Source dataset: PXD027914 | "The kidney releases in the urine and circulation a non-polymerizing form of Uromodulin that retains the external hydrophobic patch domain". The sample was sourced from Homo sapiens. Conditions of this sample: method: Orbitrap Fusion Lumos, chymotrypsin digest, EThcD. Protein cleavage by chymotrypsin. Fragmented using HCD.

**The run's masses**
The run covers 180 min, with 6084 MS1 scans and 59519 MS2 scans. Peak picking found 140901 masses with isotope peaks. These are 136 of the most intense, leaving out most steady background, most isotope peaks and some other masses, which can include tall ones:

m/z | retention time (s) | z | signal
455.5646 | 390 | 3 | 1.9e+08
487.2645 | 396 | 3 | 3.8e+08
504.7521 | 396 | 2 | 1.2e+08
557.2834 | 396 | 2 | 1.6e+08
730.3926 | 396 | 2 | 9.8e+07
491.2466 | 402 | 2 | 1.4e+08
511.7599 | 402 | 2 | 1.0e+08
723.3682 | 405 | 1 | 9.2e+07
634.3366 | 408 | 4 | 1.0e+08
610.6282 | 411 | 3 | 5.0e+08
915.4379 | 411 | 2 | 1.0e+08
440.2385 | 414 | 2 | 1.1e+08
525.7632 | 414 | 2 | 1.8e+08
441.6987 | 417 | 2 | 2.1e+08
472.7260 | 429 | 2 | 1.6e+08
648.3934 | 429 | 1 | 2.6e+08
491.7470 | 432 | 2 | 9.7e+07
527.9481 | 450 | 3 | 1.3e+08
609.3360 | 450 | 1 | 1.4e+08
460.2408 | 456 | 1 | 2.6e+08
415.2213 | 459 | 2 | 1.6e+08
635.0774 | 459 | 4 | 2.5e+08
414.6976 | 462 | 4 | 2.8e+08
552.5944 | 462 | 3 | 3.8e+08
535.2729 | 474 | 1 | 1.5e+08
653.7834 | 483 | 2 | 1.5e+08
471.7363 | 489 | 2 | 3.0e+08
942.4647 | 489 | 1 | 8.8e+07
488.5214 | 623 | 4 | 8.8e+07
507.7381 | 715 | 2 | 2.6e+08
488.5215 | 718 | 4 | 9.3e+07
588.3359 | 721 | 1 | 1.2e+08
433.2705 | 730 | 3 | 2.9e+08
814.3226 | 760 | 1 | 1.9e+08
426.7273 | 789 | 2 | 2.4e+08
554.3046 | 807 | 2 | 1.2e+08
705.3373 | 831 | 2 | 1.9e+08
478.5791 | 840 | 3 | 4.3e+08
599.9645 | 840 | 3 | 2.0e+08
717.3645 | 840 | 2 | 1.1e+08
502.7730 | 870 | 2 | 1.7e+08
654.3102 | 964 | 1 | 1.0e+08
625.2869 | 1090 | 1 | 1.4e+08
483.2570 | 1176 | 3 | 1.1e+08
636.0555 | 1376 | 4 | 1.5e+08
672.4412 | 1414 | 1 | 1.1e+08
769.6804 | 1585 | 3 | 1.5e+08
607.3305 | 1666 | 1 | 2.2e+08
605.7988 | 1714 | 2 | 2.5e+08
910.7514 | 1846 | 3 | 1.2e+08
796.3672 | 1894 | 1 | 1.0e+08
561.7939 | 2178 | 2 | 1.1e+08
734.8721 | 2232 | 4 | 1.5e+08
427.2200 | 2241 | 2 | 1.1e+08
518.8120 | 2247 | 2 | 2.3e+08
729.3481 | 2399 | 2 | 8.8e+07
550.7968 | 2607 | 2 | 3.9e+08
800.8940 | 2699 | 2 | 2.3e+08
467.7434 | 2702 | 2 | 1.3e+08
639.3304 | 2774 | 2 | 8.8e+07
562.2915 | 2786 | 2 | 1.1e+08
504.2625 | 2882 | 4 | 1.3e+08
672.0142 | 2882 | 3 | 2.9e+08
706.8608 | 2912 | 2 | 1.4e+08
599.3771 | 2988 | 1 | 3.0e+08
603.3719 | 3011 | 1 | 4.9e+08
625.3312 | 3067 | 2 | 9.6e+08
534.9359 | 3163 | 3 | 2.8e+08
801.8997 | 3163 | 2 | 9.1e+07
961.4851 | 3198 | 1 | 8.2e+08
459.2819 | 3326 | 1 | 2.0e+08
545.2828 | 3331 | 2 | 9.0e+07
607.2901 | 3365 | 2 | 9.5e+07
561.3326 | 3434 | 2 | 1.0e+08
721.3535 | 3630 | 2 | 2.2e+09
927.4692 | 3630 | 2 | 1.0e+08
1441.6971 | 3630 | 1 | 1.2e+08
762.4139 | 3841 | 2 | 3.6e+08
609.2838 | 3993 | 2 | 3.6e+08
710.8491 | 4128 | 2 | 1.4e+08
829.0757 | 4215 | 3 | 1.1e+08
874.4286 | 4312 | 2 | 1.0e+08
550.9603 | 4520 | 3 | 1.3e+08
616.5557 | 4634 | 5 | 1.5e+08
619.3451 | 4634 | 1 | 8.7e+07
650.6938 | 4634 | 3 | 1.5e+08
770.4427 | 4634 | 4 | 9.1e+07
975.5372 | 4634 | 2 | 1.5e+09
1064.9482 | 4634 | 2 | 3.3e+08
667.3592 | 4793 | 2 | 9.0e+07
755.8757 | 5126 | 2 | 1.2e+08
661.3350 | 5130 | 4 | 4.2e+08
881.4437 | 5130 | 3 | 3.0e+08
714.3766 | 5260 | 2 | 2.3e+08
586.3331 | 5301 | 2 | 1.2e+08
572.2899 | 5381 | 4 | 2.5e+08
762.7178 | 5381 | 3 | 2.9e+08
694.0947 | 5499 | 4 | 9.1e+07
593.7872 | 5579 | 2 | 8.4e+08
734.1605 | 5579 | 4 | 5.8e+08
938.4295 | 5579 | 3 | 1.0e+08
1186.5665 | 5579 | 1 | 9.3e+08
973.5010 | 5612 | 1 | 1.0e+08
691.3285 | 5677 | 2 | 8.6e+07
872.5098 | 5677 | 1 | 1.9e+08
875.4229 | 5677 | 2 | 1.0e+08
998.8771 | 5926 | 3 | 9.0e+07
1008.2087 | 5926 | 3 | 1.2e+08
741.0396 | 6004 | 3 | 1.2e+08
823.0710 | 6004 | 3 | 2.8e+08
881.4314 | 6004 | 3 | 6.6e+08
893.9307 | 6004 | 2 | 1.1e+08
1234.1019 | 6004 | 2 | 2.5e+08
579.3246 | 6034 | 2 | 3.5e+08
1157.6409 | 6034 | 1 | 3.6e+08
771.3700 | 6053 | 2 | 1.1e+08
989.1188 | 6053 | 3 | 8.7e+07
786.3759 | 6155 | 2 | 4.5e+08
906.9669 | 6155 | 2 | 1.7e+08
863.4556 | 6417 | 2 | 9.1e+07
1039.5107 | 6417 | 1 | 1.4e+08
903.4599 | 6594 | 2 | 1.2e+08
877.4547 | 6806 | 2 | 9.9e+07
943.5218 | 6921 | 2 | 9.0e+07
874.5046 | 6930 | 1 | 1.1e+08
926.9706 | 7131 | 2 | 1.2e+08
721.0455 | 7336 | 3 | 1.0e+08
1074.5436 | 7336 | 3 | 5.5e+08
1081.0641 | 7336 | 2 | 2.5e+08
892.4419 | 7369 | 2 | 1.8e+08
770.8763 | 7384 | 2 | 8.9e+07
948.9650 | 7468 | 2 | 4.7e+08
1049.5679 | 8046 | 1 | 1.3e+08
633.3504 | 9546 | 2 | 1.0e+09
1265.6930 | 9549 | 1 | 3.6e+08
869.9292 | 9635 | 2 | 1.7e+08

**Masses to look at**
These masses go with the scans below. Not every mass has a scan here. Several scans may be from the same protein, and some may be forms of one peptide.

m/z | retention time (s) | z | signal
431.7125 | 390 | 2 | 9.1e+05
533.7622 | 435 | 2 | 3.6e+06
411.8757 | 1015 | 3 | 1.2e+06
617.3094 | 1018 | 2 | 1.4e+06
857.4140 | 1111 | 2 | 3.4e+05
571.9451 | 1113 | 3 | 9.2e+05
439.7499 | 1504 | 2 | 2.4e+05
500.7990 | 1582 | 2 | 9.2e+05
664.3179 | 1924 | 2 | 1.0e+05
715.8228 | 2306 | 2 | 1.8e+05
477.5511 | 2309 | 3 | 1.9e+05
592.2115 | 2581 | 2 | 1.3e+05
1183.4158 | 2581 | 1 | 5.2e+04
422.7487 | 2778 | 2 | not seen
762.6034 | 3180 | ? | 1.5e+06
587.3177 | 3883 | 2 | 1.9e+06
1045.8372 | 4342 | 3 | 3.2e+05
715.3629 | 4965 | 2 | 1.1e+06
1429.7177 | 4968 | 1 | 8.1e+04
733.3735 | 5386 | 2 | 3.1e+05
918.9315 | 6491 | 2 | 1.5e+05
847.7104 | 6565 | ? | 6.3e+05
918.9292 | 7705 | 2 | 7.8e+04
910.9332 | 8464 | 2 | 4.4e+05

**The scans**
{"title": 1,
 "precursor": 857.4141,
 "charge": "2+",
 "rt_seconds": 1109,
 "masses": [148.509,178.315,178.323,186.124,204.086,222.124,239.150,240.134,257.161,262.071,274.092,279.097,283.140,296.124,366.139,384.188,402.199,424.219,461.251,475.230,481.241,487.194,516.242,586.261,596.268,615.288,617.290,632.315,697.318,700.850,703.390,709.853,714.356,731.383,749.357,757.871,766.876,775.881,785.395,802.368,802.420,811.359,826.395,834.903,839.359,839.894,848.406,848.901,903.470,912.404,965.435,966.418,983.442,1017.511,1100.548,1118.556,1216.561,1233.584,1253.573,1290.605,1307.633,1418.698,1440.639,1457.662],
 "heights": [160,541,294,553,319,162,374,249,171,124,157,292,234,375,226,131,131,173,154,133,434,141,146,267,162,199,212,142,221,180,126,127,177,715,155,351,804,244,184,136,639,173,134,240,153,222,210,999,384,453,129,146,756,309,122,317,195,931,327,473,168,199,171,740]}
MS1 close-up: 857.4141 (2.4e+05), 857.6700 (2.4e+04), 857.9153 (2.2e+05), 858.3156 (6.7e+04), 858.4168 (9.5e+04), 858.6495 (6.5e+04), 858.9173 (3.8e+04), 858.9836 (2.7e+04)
Best hit: KQGFGNVATNTDGKNY, 99%
Fragment matches: 186.124 -> internal GK | 239.150 -> b2-H2O | 240.134 -> b2-NH3 | 257.161 -> b2 | 279.097 -> y2-NH3 | 296.124 -> y2 | 402.199 -> internal TDGK | 424.219 -> y3 | 461.251 -> b4 | 481.241 -> y4 | 596.268 -> y5 | 615.288 -> b6-NH3 | 632.315 -> b6 | 697.318 -> y6 | 700.850 -> b14-H2O++ | 703.390 -> a7 | 709.853 -> b14++ | 714.356 -> b7-NH3 | 731.383 -> b7 | 757.871 -> b15-H2O++ | 766.876 -> b15++ | 785.395 -> b8-NH3 | 802.420 -> b8 | 811.359 -> y7 | 848.406 -> prec-H2O++ | 848.901 -> prec-NH3++ | 903.470 -> b9 | 912.404 -> y8 | 965.435 -> y9-H2O | 966.418 -> y9-NH3 | 983.442 -> y9 | 1017.511 -> b10 | 1100.548 -> b11-H2O | 1118.556 -> b11 | 1216.561 -> b12-NH3 | 1233.584 -> b12 | 1253.573 -> y12 | 1290.605 -> b13 | 1418.698 -> b14 | 1440.639 -> y14-NH3 | 1457.662 -> y14

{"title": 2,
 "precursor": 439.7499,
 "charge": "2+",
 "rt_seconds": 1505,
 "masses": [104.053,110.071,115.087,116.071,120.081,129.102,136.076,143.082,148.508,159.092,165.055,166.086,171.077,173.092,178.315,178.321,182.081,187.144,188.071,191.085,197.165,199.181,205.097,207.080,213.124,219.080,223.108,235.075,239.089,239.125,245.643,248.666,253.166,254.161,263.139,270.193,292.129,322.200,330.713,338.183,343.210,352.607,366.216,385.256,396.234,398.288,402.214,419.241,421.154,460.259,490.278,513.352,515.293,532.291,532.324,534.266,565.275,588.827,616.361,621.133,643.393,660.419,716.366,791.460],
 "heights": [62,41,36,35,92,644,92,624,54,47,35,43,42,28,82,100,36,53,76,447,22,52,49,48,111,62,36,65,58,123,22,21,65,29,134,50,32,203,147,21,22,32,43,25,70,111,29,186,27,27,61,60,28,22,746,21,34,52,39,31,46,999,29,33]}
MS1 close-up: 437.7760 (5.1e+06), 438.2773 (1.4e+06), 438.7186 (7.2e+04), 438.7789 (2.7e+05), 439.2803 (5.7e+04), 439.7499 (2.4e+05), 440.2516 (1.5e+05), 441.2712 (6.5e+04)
Best hit: SMKIRPF, 99%
Fragment matches: 104.053 -> M immonium | 120.081 -> F immonium | 166.086 -> y1 | 191.085 -> a2 | 219.080 -> b2 | 254.161 -> internal RP | 263.139 -> y2 | 270.193 -> internal IR | 322.200 -> y5-NH3++ | 330.713 -> y5++ | 396.234 -> y6++ | 398.288 -> internal KIR | 402.214 -> y3-NH3 | 419.241 -> y3 | 460.259 -> b4 | 515.293 -> y4-NH3 | 532.324 -> y4 | 616.361 -> b5 | 643.393 -> y5-NH3 | 660.419 -> y5 | 791.460 -> y6

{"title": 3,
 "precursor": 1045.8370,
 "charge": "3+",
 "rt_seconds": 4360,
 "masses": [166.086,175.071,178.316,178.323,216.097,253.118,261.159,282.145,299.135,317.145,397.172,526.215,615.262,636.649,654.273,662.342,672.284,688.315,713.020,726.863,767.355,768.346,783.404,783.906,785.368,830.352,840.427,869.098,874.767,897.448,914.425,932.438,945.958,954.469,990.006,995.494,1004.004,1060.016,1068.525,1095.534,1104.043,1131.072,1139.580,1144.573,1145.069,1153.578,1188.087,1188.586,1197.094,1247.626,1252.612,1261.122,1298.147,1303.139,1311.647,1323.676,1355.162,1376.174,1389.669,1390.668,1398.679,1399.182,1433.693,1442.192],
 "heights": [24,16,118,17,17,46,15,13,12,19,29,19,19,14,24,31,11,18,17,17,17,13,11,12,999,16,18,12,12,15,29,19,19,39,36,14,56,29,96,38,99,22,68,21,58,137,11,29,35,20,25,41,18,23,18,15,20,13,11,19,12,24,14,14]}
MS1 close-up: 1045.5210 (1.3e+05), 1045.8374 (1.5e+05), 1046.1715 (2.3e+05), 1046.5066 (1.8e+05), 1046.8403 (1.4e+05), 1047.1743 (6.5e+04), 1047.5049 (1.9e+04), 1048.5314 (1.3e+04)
Best hit: QQERPIRNSVDELNNNVEAVSQTSSSSF, 99%
Fragment matches: 166.086 -> y1 | 253.118 -> y2 | 299.135 -> internal SQT-H2O | 317.145 -> internal SQT | 615.262 -> y6 | 662.342 -> b11++ | 726.863 -> b12++ | 783.404 -> b13++ | 783.906 -> b13++ M+1 | 830.352 -> y8 | 840.427 -> b14++ | 897.448 -> b15++ | 945.958 -> b16-NH3++ | 954.469 -> b16++ | 995.494 -> b17-NH3++ | 1004.004 -> b17++ | 1060.016 -> b18-NH3++ | 1068.525 -> b18++ | 1095.534 -> b19-NH3++ | 1104.043 -> b19++ | 1144.573 -> b20-H2O++ | 1145.069 -> b20-NH3++ | 1153.578 -> b20++ | 1188.087 -> b21-H2O++ | 1188.586 -> b21-NH3++ | 1197.094 -> b21++ | 1252.612 -> b22-NH3++ | 1261.122 -> b22++ | 1303.139 -> b23-NH3++ | 1311.647 -> b23++ | 1323.676 -> b11 | 1355.162 -> b24++ | 1389.669 -> b25-H2O++ | 1398.679 -> b25++ | 1399.182 -> b25++ M+1 | 1433.693 -> b26-NH3++ | 1442.192 -> b26++

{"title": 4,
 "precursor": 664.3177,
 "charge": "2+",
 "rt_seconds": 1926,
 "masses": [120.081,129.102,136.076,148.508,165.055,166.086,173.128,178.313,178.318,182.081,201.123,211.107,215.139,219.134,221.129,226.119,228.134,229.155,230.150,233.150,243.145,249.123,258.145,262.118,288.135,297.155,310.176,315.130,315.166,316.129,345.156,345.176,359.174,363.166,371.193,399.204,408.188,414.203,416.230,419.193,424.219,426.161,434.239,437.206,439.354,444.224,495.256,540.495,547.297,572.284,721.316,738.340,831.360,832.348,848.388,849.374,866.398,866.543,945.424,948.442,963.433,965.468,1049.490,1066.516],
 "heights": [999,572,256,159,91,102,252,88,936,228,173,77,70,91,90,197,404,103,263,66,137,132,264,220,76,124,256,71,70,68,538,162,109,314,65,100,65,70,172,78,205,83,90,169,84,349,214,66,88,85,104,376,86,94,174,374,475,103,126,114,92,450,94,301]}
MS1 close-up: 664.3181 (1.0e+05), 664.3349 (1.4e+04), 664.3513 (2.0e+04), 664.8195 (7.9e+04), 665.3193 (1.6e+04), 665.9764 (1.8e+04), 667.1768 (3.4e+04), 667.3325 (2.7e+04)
Best hit: GGFTVQNEANKY, 99%
Fragment matches: 120.081 -> F immonium | 136.076 -> Y immonium | 173.128 -> internal TV-CO | 182.081 -> y1 | 201.123 -> internal TV | 221.129 -> internal FT-CO | 228.134 -> internal VQ | 243.145 -> internal NK | 249.123 -> internal FT | 262.118 -> b3 | 310.176 -> y2 | 315.130 -> internal NEA | 345.156 -> b4-H2O | 363.166 -> b4 | 424.219 -> y3 | 444.224 -> b5-H2O | 495.256 -> y4 | 572.284 -> b6-H2O | 721.316 -> y6-NH3 | 738.340 -> y6 | 848.388 -> y7-H2O | 849.374 -> y7-NH3 | 866.398 -> y7 | 948.442 -> y8-NH3 | 965.468 -> y8 | 1049.490 -> y9-NH3 | 1066.516 -> y9

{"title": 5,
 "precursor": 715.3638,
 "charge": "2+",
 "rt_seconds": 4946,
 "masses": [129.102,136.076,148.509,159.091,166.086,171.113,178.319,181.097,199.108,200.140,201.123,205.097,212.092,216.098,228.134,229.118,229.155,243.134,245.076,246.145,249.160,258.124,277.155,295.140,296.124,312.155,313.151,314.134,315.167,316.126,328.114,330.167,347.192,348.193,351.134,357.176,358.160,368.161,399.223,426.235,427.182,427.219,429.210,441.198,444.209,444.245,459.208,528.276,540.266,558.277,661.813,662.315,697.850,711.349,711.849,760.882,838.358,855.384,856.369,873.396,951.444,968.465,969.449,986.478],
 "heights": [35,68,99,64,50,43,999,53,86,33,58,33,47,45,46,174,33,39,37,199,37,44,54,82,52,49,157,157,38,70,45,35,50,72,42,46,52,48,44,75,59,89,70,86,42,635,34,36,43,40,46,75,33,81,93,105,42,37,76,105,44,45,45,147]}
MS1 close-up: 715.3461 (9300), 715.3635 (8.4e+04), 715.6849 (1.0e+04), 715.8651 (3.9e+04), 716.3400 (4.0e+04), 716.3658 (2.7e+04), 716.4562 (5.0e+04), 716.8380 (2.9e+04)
Best hit: IDETVNSNIPTNL, 99%
Fragment matches: 201.123 -> a2 | 228.134 -> y2-H2O | 229.118 -> b2 | 246.145 -> y2 | 295.140 -> internal PTN-H2O | 313.151 -> internal PTN | 315.167 -> internal TVN | 316.126 -> internal NSN | 330.167 -> a3 | 347.192 -> y3 | 358.160 -> b3 | 426.235 -> y4-H2O | 427.219 -> y4-NH3 | 429.210 -> internal NSNI | 441.198 -> b4-H2O | 444.209 -> internal ETVN | 444.245 -> y4 | 459.208 -> b4 | 540.266 -> b5-H2O | 558.277 -> b5 | 855.384 -> b8-H2O | 856.369 -> b8-NH3 | 873.396 -> b8 | 968.465 -> b9-H2O | 969.449 -> b9-NH3 | 986.478 -> b9

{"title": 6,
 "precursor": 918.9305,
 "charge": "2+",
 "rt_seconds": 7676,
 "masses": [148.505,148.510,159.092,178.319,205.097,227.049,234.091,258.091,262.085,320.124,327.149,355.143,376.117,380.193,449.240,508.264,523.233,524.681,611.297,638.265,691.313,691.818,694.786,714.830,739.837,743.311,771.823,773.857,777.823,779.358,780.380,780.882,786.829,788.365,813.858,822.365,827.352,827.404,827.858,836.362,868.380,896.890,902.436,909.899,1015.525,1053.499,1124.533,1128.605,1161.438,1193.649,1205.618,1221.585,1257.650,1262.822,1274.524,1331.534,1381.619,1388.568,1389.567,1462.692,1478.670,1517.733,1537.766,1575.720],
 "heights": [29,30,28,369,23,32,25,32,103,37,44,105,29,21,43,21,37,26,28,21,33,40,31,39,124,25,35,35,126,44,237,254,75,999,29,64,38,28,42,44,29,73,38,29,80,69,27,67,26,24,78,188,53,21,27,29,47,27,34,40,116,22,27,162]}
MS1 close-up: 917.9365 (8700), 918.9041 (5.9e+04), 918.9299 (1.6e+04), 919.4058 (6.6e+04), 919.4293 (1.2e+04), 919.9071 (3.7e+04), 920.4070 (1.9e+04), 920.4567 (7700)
Best hit: TRM(+15.99)GPTELLIEMEDW, 90%
Fragment matches: 159.092 -> W immonium | 205.097 -> y1 | 320.124 -> y2 | 508.264 -> b9++ | 902.436 -> b8 | 1015.525 -> b9 | 1128.605 -> b10 | 1193.649 -> b11-CH4SO | 1257.650 -> b11 | 1517.733 -> b13

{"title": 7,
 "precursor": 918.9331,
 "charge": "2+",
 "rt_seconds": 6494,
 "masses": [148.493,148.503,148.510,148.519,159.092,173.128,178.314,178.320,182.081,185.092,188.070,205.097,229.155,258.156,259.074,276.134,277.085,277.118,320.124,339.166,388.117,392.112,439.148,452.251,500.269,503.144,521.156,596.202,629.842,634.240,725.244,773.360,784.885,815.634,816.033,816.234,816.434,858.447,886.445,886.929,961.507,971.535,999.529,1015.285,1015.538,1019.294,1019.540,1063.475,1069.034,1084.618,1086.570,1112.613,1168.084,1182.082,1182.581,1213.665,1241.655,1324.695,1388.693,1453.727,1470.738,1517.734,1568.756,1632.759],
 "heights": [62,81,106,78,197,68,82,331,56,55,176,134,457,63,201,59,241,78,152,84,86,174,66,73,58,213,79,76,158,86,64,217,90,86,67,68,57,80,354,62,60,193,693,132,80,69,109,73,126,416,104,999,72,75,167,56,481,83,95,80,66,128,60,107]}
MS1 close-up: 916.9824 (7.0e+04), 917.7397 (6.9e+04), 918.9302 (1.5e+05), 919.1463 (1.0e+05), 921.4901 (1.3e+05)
The same precursor as scan 6, but 20 min earlier. A modification may sit on another residue here, which would move the fragments between the two sites. Shared peaks include that scan's b13, y1 and y2.
Best hit: TRMGPTELLIEM(+15.99)EDW, 99%
Fragment matches: 159.092 -> W immonium | 205.097 -> y1 | 258.156 -> b2 | 259.074 -> internal EM(+15.99)-H2O | 277.085 -> internal EM(+15.99) | 320.124 -> y2 | 392.112 -> internal M(+15.99)ED | 500.269 -> b9++ | 521.156 -> internal EM(+15.99)ED | 596.202 -> y4 | 725.244 -> y5 | 773.360 -> b7 | 858.447 -> a8 | 886.445 -> b8 | 886.929 -> prec-CH4SO++ | 971.535 -> a9 | 999.529 -> b9 | 1084.618 -> a10 | 1112.613 -> b10 | 1213.665 -> a11 | 1241.655 -> b11 | 1324.695 -> b12-CH4SO | 1388.693 -> b12 | 1453.727 -> b13-CH4SO | 1517.734 -> b13 | 1568.756 -> b14-CH4SO | 1632.759 -> b14

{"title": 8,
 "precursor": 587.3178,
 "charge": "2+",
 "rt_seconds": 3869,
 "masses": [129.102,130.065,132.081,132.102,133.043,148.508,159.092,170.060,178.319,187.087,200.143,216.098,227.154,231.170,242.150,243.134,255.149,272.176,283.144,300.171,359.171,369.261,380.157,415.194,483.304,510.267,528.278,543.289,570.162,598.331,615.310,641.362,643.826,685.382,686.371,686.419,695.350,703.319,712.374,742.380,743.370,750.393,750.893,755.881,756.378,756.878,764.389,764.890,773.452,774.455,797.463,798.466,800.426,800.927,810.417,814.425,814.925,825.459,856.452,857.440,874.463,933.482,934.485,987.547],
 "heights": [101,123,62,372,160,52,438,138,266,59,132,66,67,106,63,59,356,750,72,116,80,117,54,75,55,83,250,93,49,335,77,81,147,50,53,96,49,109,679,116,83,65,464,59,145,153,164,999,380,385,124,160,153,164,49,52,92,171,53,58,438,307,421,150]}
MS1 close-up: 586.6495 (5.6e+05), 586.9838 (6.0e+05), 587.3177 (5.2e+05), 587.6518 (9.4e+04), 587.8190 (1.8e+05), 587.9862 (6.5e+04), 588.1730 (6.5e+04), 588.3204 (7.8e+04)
Best hit: WLGNDKISQL, 90%
Fragment matches: 132.102 -> y1 | 159.092 -> W immonium | 242.150 -> y2-H2O | 243.134 -> y2-NH3 | 272.176 -> a2 | 300.171 -> b2 | 415.194 -> internal GNDK | 685.382 -> y6-H2O | 686.371 -> y6-NH3 | 800.426 -> y7-NH3 | 810.417 -> b7-NH3 | 856.452 -> y8-H2O | 857.440 -> y8-NH3 | 874.463 -> y8 | 987.547 -> y9

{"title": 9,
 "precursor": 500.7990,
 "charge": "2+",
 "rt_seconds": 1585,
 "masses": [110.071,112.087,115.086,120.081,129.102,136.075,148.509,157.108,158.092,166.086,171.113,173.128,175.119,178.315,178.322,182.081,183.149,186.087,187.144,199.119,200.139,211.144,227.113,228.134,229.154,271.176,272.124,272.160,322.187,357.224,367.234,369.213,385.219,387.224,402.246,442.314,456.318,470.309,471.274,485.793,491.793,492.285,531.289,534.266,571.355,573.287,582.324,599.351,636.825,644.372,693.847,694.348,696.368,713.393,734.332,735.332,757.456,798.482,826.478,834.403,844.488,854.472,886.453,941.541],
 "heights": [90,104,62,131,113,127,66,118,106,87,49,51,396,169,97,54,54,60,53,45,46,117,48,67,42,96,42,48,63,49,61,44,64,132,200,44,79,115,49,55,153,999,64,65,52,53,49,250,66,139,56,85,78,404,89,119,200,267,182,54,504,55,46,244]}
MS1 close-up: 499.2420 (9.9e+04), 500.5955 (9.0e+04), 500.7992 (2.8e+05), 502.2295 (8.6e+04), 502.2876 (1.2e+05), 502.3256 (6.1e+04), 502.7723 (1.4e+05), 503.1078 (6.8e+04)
Best hit: RSILENLR, 99%
Fragment matches: 112.087 -> R-NH3 immonium | 157.108 -> y1-H2O | 158.092 -> y1-NH3 | 175.119 -> y1 | 200.139 -> internal NL-CO | 227.113 -> b2-NH3 | 228.134 -> internal NL | 271.176 -> y2-NH3 | 357.224 -> b3 | 385.219 -> y3-NH3 | 402.246 -> y3 | 442.314 -> a4 | 470.309 -> b4 | 491.793 -> prec-H2O++ | 492.285 -> prec-NH3++ | 531.289 -> y4 | 571.355 -> a5 | 582.324 -> b5-NH3 | 599.351 -> b5 | 644.372 -> y5 | 696.368 -> b6-NH3 | 713.393 -> b6 | 757.456 -> y6 | 798.482 -> a7 | 826.478 -> b7 | 844.488 -> y7

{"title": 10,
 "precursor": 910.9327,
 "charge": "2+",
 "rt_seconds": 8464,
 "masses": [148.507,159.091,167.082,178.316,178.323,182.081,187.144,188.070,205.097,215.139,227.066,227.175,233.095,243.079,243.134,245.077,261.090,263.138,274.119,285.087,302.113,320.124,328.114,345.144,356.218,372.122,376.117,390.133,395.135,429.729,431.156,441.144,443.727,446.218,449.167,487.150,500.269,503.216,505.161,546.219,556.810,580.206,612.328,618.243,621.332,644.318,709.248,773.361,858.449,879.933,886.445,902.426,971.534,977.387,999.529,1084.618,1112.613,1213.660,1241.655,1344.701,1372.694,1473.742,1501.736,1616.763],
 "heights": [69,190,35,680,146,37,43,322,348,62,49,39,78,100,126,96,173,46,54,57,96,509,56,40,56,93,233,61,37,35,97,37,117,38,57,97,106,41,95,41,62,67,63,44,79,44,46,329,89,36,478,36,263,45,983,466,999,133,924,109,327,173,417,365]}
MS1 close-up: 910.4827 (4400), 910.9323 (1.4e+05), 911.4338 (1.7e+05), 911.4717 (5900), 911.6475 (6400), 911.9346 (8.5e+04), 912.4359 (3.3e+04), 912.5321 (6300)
Compared with scan 6, the neutral mass is about 16.00 Da lighter. Shared peaks include scan 6's y1 and y2. Moved by the same mass, divided by the ion's charge: that scan's b8 to 886.445, b9 to 999.529, b9++ to 500.269, b10 to 1112.613, b11 to 1241.655.
Best hit: TRMGPTELLIEMEDW, 99%
Fragment matches: 159.091 -> W immonium | 205.097 -> y1 | 215.139 -> internal EL-CO | 227.066 -> internal ED-H2O | 227.175 -> internal LL | 233.095 -> internal EM-CO | 243.079 -> internal EM-H2O | 243.134 -> internal EL | 245.077 -> internal ED | 261.090 -> internal EM | 302.113 -> y2-H2O | 320.124 -> y2 | 356.218 -> internal ELL | 372.122 -> internal EME-H2O | 376.117 -> internal MED | 390.133 -> internal EME | 431.156 -> y3-H2O | 443.727 -> b8++ | 446.218 -> b4 | 449.167 -> y3 | 500.269 -> b9++ | 503.216 -> internal IEME | 505.161 -> internal EMED | 556.810 -> b10++ | 580.206 -> y4 | 612.328 -> b11-H2O++ | 621.332 -> b11++ | 644.318 -> b6 | 709.248 -> y5 | 773.361 -> b7 | 858.449 -> a8 | 886.445 -> b8 | 902.426 -> prec-NH3++ | 971.534 -> a9 | 999.529 -> b9 | 1084.618 -> a10 | 1112.613 -> b10 | 1213.660 -> a11 | 1241.655 -> b11 | 1344.701 -> a12 | 1372.694 -> b12 | 1473.742 -> a13 | 1501.736 -> b13 | 1616.763 -> b14

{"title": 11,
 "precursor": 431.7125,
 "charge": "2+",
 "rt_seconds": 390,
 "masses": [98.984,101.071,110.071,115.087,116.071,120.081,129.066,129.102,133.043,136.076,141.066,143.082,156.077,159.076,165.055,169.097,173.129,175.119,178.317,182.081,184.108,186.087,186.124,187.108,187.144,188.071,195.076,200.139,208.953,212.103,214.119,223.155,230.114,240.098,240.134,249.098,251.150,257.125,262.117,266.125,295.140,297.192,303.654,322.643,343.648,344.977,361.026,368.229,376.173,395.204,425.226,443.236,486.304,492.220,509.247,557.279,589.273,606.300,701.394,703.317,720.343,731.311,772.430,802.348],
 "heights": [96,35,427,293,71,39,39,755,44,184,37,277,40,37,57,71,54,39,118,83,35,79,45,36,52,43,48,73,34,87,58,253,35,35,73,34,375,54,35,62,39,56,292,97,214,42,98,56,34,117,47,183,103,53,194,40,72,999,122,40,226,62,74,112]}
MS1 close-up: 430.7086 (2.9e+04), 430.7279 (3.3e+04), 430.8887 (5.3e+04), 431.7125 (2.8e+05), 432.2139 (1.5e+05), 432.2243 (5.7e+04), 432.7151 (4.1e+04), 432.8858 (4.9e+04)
Best hit: AANPNGRY, 99%
Fragment matches: 115.087 -> a2 | 136.076 -> Y immonium | 143.082 -> b2 | 182.081 -> y1 | 240.098 -> b3-NH3 | 257.125 -> b3 | 295.140 -> y5-NH3++ | 303.654 -> y5++ | 395.204 -> y3 | 425.226 -> internal PNGR | 492.220 -> y4-NH3 | 509.247 -> y4 | 589.273 -> y5-NH3 | 606.300 -> y5 | 703.317 -> y6-NH3 | 720.343 -> y6

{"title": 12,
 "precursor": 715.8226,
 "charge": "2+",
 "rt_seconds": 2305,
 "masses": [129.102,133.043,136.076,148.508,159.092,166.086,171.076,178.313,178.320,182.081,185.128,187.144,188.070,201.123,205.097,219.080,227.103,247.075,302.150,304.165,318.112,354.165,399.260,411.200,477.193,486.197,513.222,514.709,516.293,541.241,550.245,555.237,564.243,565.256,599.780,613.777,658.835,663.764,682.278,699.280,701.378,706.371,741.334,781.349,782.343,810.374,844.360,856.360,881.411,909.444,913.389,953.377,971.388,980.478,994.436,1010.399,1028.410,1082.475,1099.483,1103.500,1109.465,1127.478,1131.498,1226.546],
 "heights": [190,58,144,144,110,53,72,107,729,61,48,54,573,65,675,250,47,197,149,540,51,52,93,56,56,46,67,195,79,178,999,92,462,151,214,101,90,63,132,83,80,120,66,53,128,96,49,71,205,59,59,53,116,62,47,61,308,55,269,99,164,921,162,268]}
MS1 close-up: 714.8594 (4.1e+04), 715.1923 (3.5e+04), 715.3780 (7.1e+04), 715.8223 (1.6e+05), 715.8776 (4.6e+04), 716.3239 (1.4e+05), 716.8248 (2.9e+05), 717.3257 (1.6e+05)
Best hit: DMAKHGTDDGVVW, 99%
Fragment matches: 159.092 -> W immonium | 205.097 -> y1 | 219.080 -> a2 | 247.075 -> b2 | 304.165 -> y2 | 318.112 -> b3 | 477.193 -> b9-H2O++ | 486.197 -> b9++ | 514.709 -> b10++ | 555.237 -> b11-H2O++ | 564.243 -> b11++ | 565.256 -> b5-H2O | 613.777 -> b12++ | 741.334 -> b7 | 856.360 -> b8 | 953.377 -> b9-H2O | 971.388 -> b9 | 1010.399 -> b10-H2O | 1028.410 -> b10 | 1099.483 -> a11 | 1109.465 -> b11-H2O | 1127.478 -> b11 | 1226.546 -> b12

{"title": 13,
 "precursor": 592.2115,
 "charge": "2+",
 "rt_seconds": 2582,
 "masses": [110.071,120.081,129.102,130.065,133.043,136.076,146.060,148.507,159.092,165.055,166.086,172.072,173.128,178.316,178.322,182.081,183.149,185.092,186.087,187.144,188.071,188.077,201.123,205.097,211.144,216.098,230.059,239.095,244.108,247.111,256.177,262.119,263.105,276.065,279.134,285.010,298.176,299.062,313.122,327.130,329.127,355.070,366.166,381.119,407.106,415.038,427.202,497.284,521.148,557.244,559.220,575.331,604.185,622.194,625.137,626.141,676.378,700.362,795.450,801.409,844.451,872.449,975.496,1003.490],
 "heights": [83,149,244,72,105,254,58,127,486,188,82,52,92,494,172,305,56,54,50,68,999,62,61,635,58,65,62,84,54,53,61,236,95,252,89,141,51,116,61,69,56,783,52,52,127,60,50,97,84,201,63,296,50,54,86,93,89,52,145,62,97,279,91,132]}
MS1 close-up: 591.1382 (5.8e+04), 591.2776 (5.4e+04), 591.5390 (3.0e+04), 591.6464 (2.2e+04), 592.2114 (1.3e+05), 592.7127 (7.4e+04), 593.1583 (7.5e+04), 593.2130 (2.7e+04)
Best hit: C(+57.02)DMNTENGGW, 99%
Fragment matches: 133.043 -> a1 | 159.092 -> W immonium | 205.097 -> y1 | 244.108 -> y2-H2O | 262.119 -> y2 | 276.065 -> b2 | 407.106 -> b3 | 521.148 -> b4 | 604.185 -> b5-H2O | 622.194 -> b5

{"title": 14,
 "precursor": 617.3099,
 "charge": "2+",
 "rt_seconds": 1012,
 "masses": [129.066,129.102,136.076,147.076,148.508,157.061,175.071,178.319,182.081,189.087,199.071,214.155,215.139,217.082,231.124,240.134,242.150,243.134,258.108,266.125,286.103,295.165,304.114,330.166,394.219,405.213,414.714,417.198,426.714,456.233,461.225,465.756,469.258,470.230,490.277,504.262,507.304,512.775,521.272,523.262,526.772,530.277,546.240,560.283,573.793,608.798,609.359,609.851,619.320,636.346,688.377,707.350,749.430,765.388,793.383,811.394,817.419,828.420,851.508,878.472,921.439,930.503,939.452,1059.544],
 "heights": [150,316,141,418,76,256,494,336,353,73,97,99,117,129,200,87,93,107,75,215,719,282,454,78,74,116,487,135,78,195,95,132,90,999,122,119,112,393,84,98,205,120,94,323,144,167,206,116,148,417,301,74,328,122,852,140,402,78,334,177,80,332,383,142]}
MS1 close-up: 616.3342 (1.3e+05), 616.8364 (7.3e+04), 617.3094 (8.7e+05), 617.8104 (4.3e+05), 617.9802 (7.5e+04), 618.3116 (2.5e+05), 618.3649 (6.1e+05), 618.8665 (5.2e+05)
Best hit: SSELEKHQLY, 99%
Fragment matches: 136.076 -> Y immonium | 147.076 -> a2 | 157.061 -> b2-H2O | 175.071 -> b2 | 182.081 -> y1 | 189.087 -> internal SE-CO | 199.071 -> internal SE-H2O | 214.155 -> internal QL-CO | 215.139 -> internal EL-CO | 217.082 -> internal SE | 242.150 -> internal QL | 243.134 -> internal EL | 266.125 -> internal HQ | 286.103 -> b3-H2O | 295.165 -> y2 | 304.114 -> b3 | 330.166 -> internal SEL | 394.219 -> internal KHQ | 405.213 -> y3-H2O | 417.198 -> b4 | 461.225 -> b8-H2O++ | 465.756 -> y7++ | 470.230 -> b8++ | 507.304 -> internal KHQL | 521.272 -> y8-H2O++ | 523.262 -> internal EKHQ | 526.772 -> b9++ | 530.277 -> y8++ | 546.240 -> b5 | 560.283 -> y4 | 573.793 -> y9++ | 608.798 -> prec-NH3++ | 688.377 -> y5 | 793.383 -> b7-H2O | 811.394 -> b7 | 817.419 -> y6 | 921.439 -> b8-H2O | 930.503 -> y7 | 939.452 -> b8 | 1059.544 -> y8

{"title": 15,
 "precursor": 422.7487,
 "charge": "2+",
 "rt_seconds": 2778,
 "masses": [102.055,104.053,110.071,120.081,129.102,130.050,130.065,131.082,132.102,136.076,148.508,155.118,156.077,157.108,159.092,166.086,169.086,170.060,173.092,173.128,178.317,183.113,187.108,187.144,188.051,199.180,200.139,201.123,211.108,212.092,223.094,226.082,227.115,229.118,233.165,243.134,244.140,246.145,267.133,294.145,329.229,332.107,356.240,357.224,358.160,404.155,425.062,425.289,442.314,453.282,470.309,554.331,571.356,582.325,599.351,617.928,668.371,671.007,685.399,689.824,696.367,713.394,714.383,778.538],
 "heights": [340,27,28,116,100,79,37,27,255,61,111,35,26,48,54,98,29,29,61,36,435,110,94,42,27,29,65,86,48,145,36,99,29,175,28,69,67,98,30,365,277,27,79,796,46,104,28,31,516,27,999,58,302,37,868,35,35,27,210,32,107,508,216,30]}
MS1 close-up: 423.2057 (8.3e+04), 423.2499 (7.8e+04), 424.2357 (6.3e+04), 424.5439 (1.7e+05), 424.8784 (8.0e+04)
Compared with scan 9, this peptide measures about 156.10 Da lighter. Shared peaks include scan 9's b3, b4, b5 and b6. Moved by the same mass: that scan's y3 to 246.145 (y2 here).
Best hit: RSILENL, 99%
Fragment matches: 102.055 -> E immonium | 132.102 -> y1 | 173.128 -> internal SI-CO | 183.113 -> internal SI-H2O | 201.123 -> internal SI | 227.115 -> b2-NH3 | 229.118 -> y2-NH3 | 243.134 -> internal LE | 244.140 -> b2 | 246.145 -> y2 | 329.229 -> a3 | 357.224 -> b3 | 358.160 -> y3-NH3 | 442.314 -> a4 | 453.282 -> b4-NH3 | 470.309 -> b4 | 571.356 -> a5 | 582.325 -> b5-NH3 | 599.351 -> b5 | 685.399 -> a6 | 696.367 -> b6-NH3 | 713.394 -> b6

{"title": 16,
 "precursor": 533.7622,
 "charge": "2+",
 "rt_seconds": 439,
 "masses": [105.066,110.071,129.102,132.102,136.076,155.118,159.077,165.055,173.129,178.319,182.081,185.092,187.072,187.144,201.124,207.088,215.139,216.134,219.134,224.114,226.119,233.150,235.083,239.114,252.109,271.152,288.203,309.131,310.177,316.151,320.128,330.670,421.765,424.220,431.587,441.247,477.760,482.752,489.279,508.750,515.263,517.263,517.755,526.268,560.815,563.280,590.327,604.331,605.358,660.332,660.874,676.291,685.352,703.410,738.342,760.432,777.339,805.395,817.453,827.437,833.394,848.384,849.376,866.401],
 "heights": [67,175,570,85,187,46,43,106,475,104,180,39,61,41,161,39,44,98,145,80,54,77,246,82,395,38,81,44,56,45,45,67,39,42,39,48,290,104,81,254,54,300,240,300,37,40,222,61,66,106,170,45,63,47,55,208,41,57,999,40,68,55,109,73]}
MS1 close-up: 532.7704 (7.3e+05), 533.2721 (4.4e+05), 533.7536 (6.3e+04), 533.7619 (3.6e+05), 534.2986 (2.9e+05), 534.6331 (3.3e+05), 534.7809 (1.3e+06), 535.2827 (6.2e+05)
Compared with scan 4, this peptide measures about 261.11 Da lighter. Recurring here: that scan's y1, y2, y3, y6 and y7.
Best hit: TVQNEANKY, 95%
Fragment matches: 136.076 -> Y immonium | 173.129 -> a2 | 182.081 -> y1 | 201.124 -> b2 | 310.177 -> y2 | 424.220 -> y3 | 738.342 -> y6 | 848.384 -> y7-H2O | 849.376 -> y7-NH3 | 866.401 -> y7

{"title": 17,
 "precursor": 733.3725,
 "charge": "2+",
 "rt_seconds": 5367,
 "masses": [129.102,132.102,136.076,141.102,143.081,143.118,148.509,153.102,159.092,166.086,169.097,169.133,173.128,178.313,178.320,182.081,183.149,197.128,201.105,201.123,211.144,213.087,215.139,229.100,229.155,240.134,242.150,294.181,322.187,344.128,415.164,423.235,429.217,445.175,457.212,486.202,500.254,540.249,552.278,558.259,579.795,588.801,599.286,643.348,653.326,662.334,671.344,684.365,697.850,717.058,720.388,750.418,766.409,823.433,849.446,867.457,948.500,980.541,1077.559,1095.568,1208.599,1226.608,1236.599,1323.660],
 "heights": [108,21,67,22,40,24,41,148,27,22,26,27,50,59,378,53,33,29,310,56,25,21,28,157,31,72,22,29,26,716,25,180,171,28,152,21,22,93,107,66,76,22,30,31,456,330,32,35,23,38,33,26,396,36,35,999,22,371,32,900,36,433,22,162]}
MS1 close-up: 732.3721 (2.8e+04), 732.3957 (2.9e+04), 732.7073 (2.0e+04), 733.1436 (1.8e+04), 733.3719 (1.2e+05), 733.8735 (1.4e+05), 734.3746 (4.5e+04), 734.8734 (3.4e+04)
Best hit: AAPMDITLTETRF, 99%
Fragment matches: 141.102 -> internal AP-CO | 143.081 -> b2 | 166.086 -> y1 | 169.097 -> internal AP | 197.128 -> internal IT-H2O | 201.105 -> internal PM-CO | 215.139 -> internal IT | 229.100 -> internal PM | 240.134 -> b3 | 322.187 -> y2 | 344.128 -> internal PMD | 415.164 -> internal APMD | 423.235 -> y3 | 457.212 -> internal PMDI | 486.202 -> b5 | 552.278 -> y4 | 558.259 -> internal PMDIT | 599.286 -> b6 | 653.326 -> y5 | 662.334 -> y11++ | 671.344 -> internal PMDITL | 697.850 -> y12++ | 766.409 -> y6 | 849.446 -> y7-H2O | 867.457 -> y7 | 980.541 -> y8 | 1077.559 -> y9-H2O | 1095.568 -> y9 | 1208.599 -> y10-H2O | 1226.608 -> y10 | 1323.660 -> y11

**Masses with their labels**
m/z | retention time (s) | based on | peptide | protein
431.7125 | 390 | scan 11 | AANPNGRY | FGB
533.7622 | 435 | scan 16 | TVQNEANKY | FGB
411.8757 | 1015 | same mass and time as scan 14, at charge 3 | SSELEKHQLY | FGB
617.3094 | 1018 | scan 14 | SSELEKHQLY | FGB
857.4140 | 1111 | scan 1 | KQGFGNVATNTDGKNY | FGB
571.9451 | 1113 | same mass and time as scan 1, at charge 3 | KQGFGNVATNTDGKNY | FGB
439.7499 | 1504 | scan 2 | SMKIRPF | FGB
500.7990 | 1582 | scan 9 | RSILENLR | FGB
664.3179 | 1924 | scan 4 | GGFTVQNEANKY | FGB
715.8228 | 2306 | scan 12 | DMAKHGTDDGVVW | FGB
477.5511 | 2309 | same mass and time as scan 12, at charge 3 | DMAKHGTDDGVVW | FGB
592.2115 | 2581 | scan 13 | C(+57.02)DMNTENGGW | FGB
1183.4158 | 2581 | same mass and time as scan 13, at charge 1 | C(+57.02)DMNTENGGW | FGB
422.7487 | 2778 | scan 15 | RSILENL | FGB
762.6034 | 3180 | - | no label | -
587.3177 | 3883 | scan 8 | WLGNDKISQL | FGB
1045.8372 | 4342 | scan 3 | QQERPIRNSVDELNNNVEAVSQTSSSSF | FGB
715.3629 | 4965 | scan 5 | IDETVNSNIPTNL | FGB
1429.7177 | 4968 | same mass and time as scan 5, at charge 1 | IDETVNSNIPTNL | FGB
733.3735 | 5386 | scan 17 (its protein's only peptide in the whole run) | AAPMDITLTETRF | C4BPA (rests on one peptide)
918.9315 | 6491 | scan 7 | TRMGPTELLIEM(+15.99)EDW | FGB
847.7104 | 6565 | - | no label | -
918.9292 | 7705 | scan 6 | TRM(+15.99)GPTELLIEMEDW | FGB
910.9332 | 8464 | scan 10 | TRMGPTELLIEMEDW | FGB

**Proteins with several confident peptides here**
- Scans 1, 2, 3, 4, 5, 6, 7, 8, 9, 10, 11, 12, 13, 14, 15 and 16: 14 peptides of Fibrinogen beta chain (FGB, P02675). These scans cover residues 118-145, 173-195, 199-206, 270-279, 300-315, 323-347, 357-368, 439-446, 455-467 and 481-487 of its 491 residues.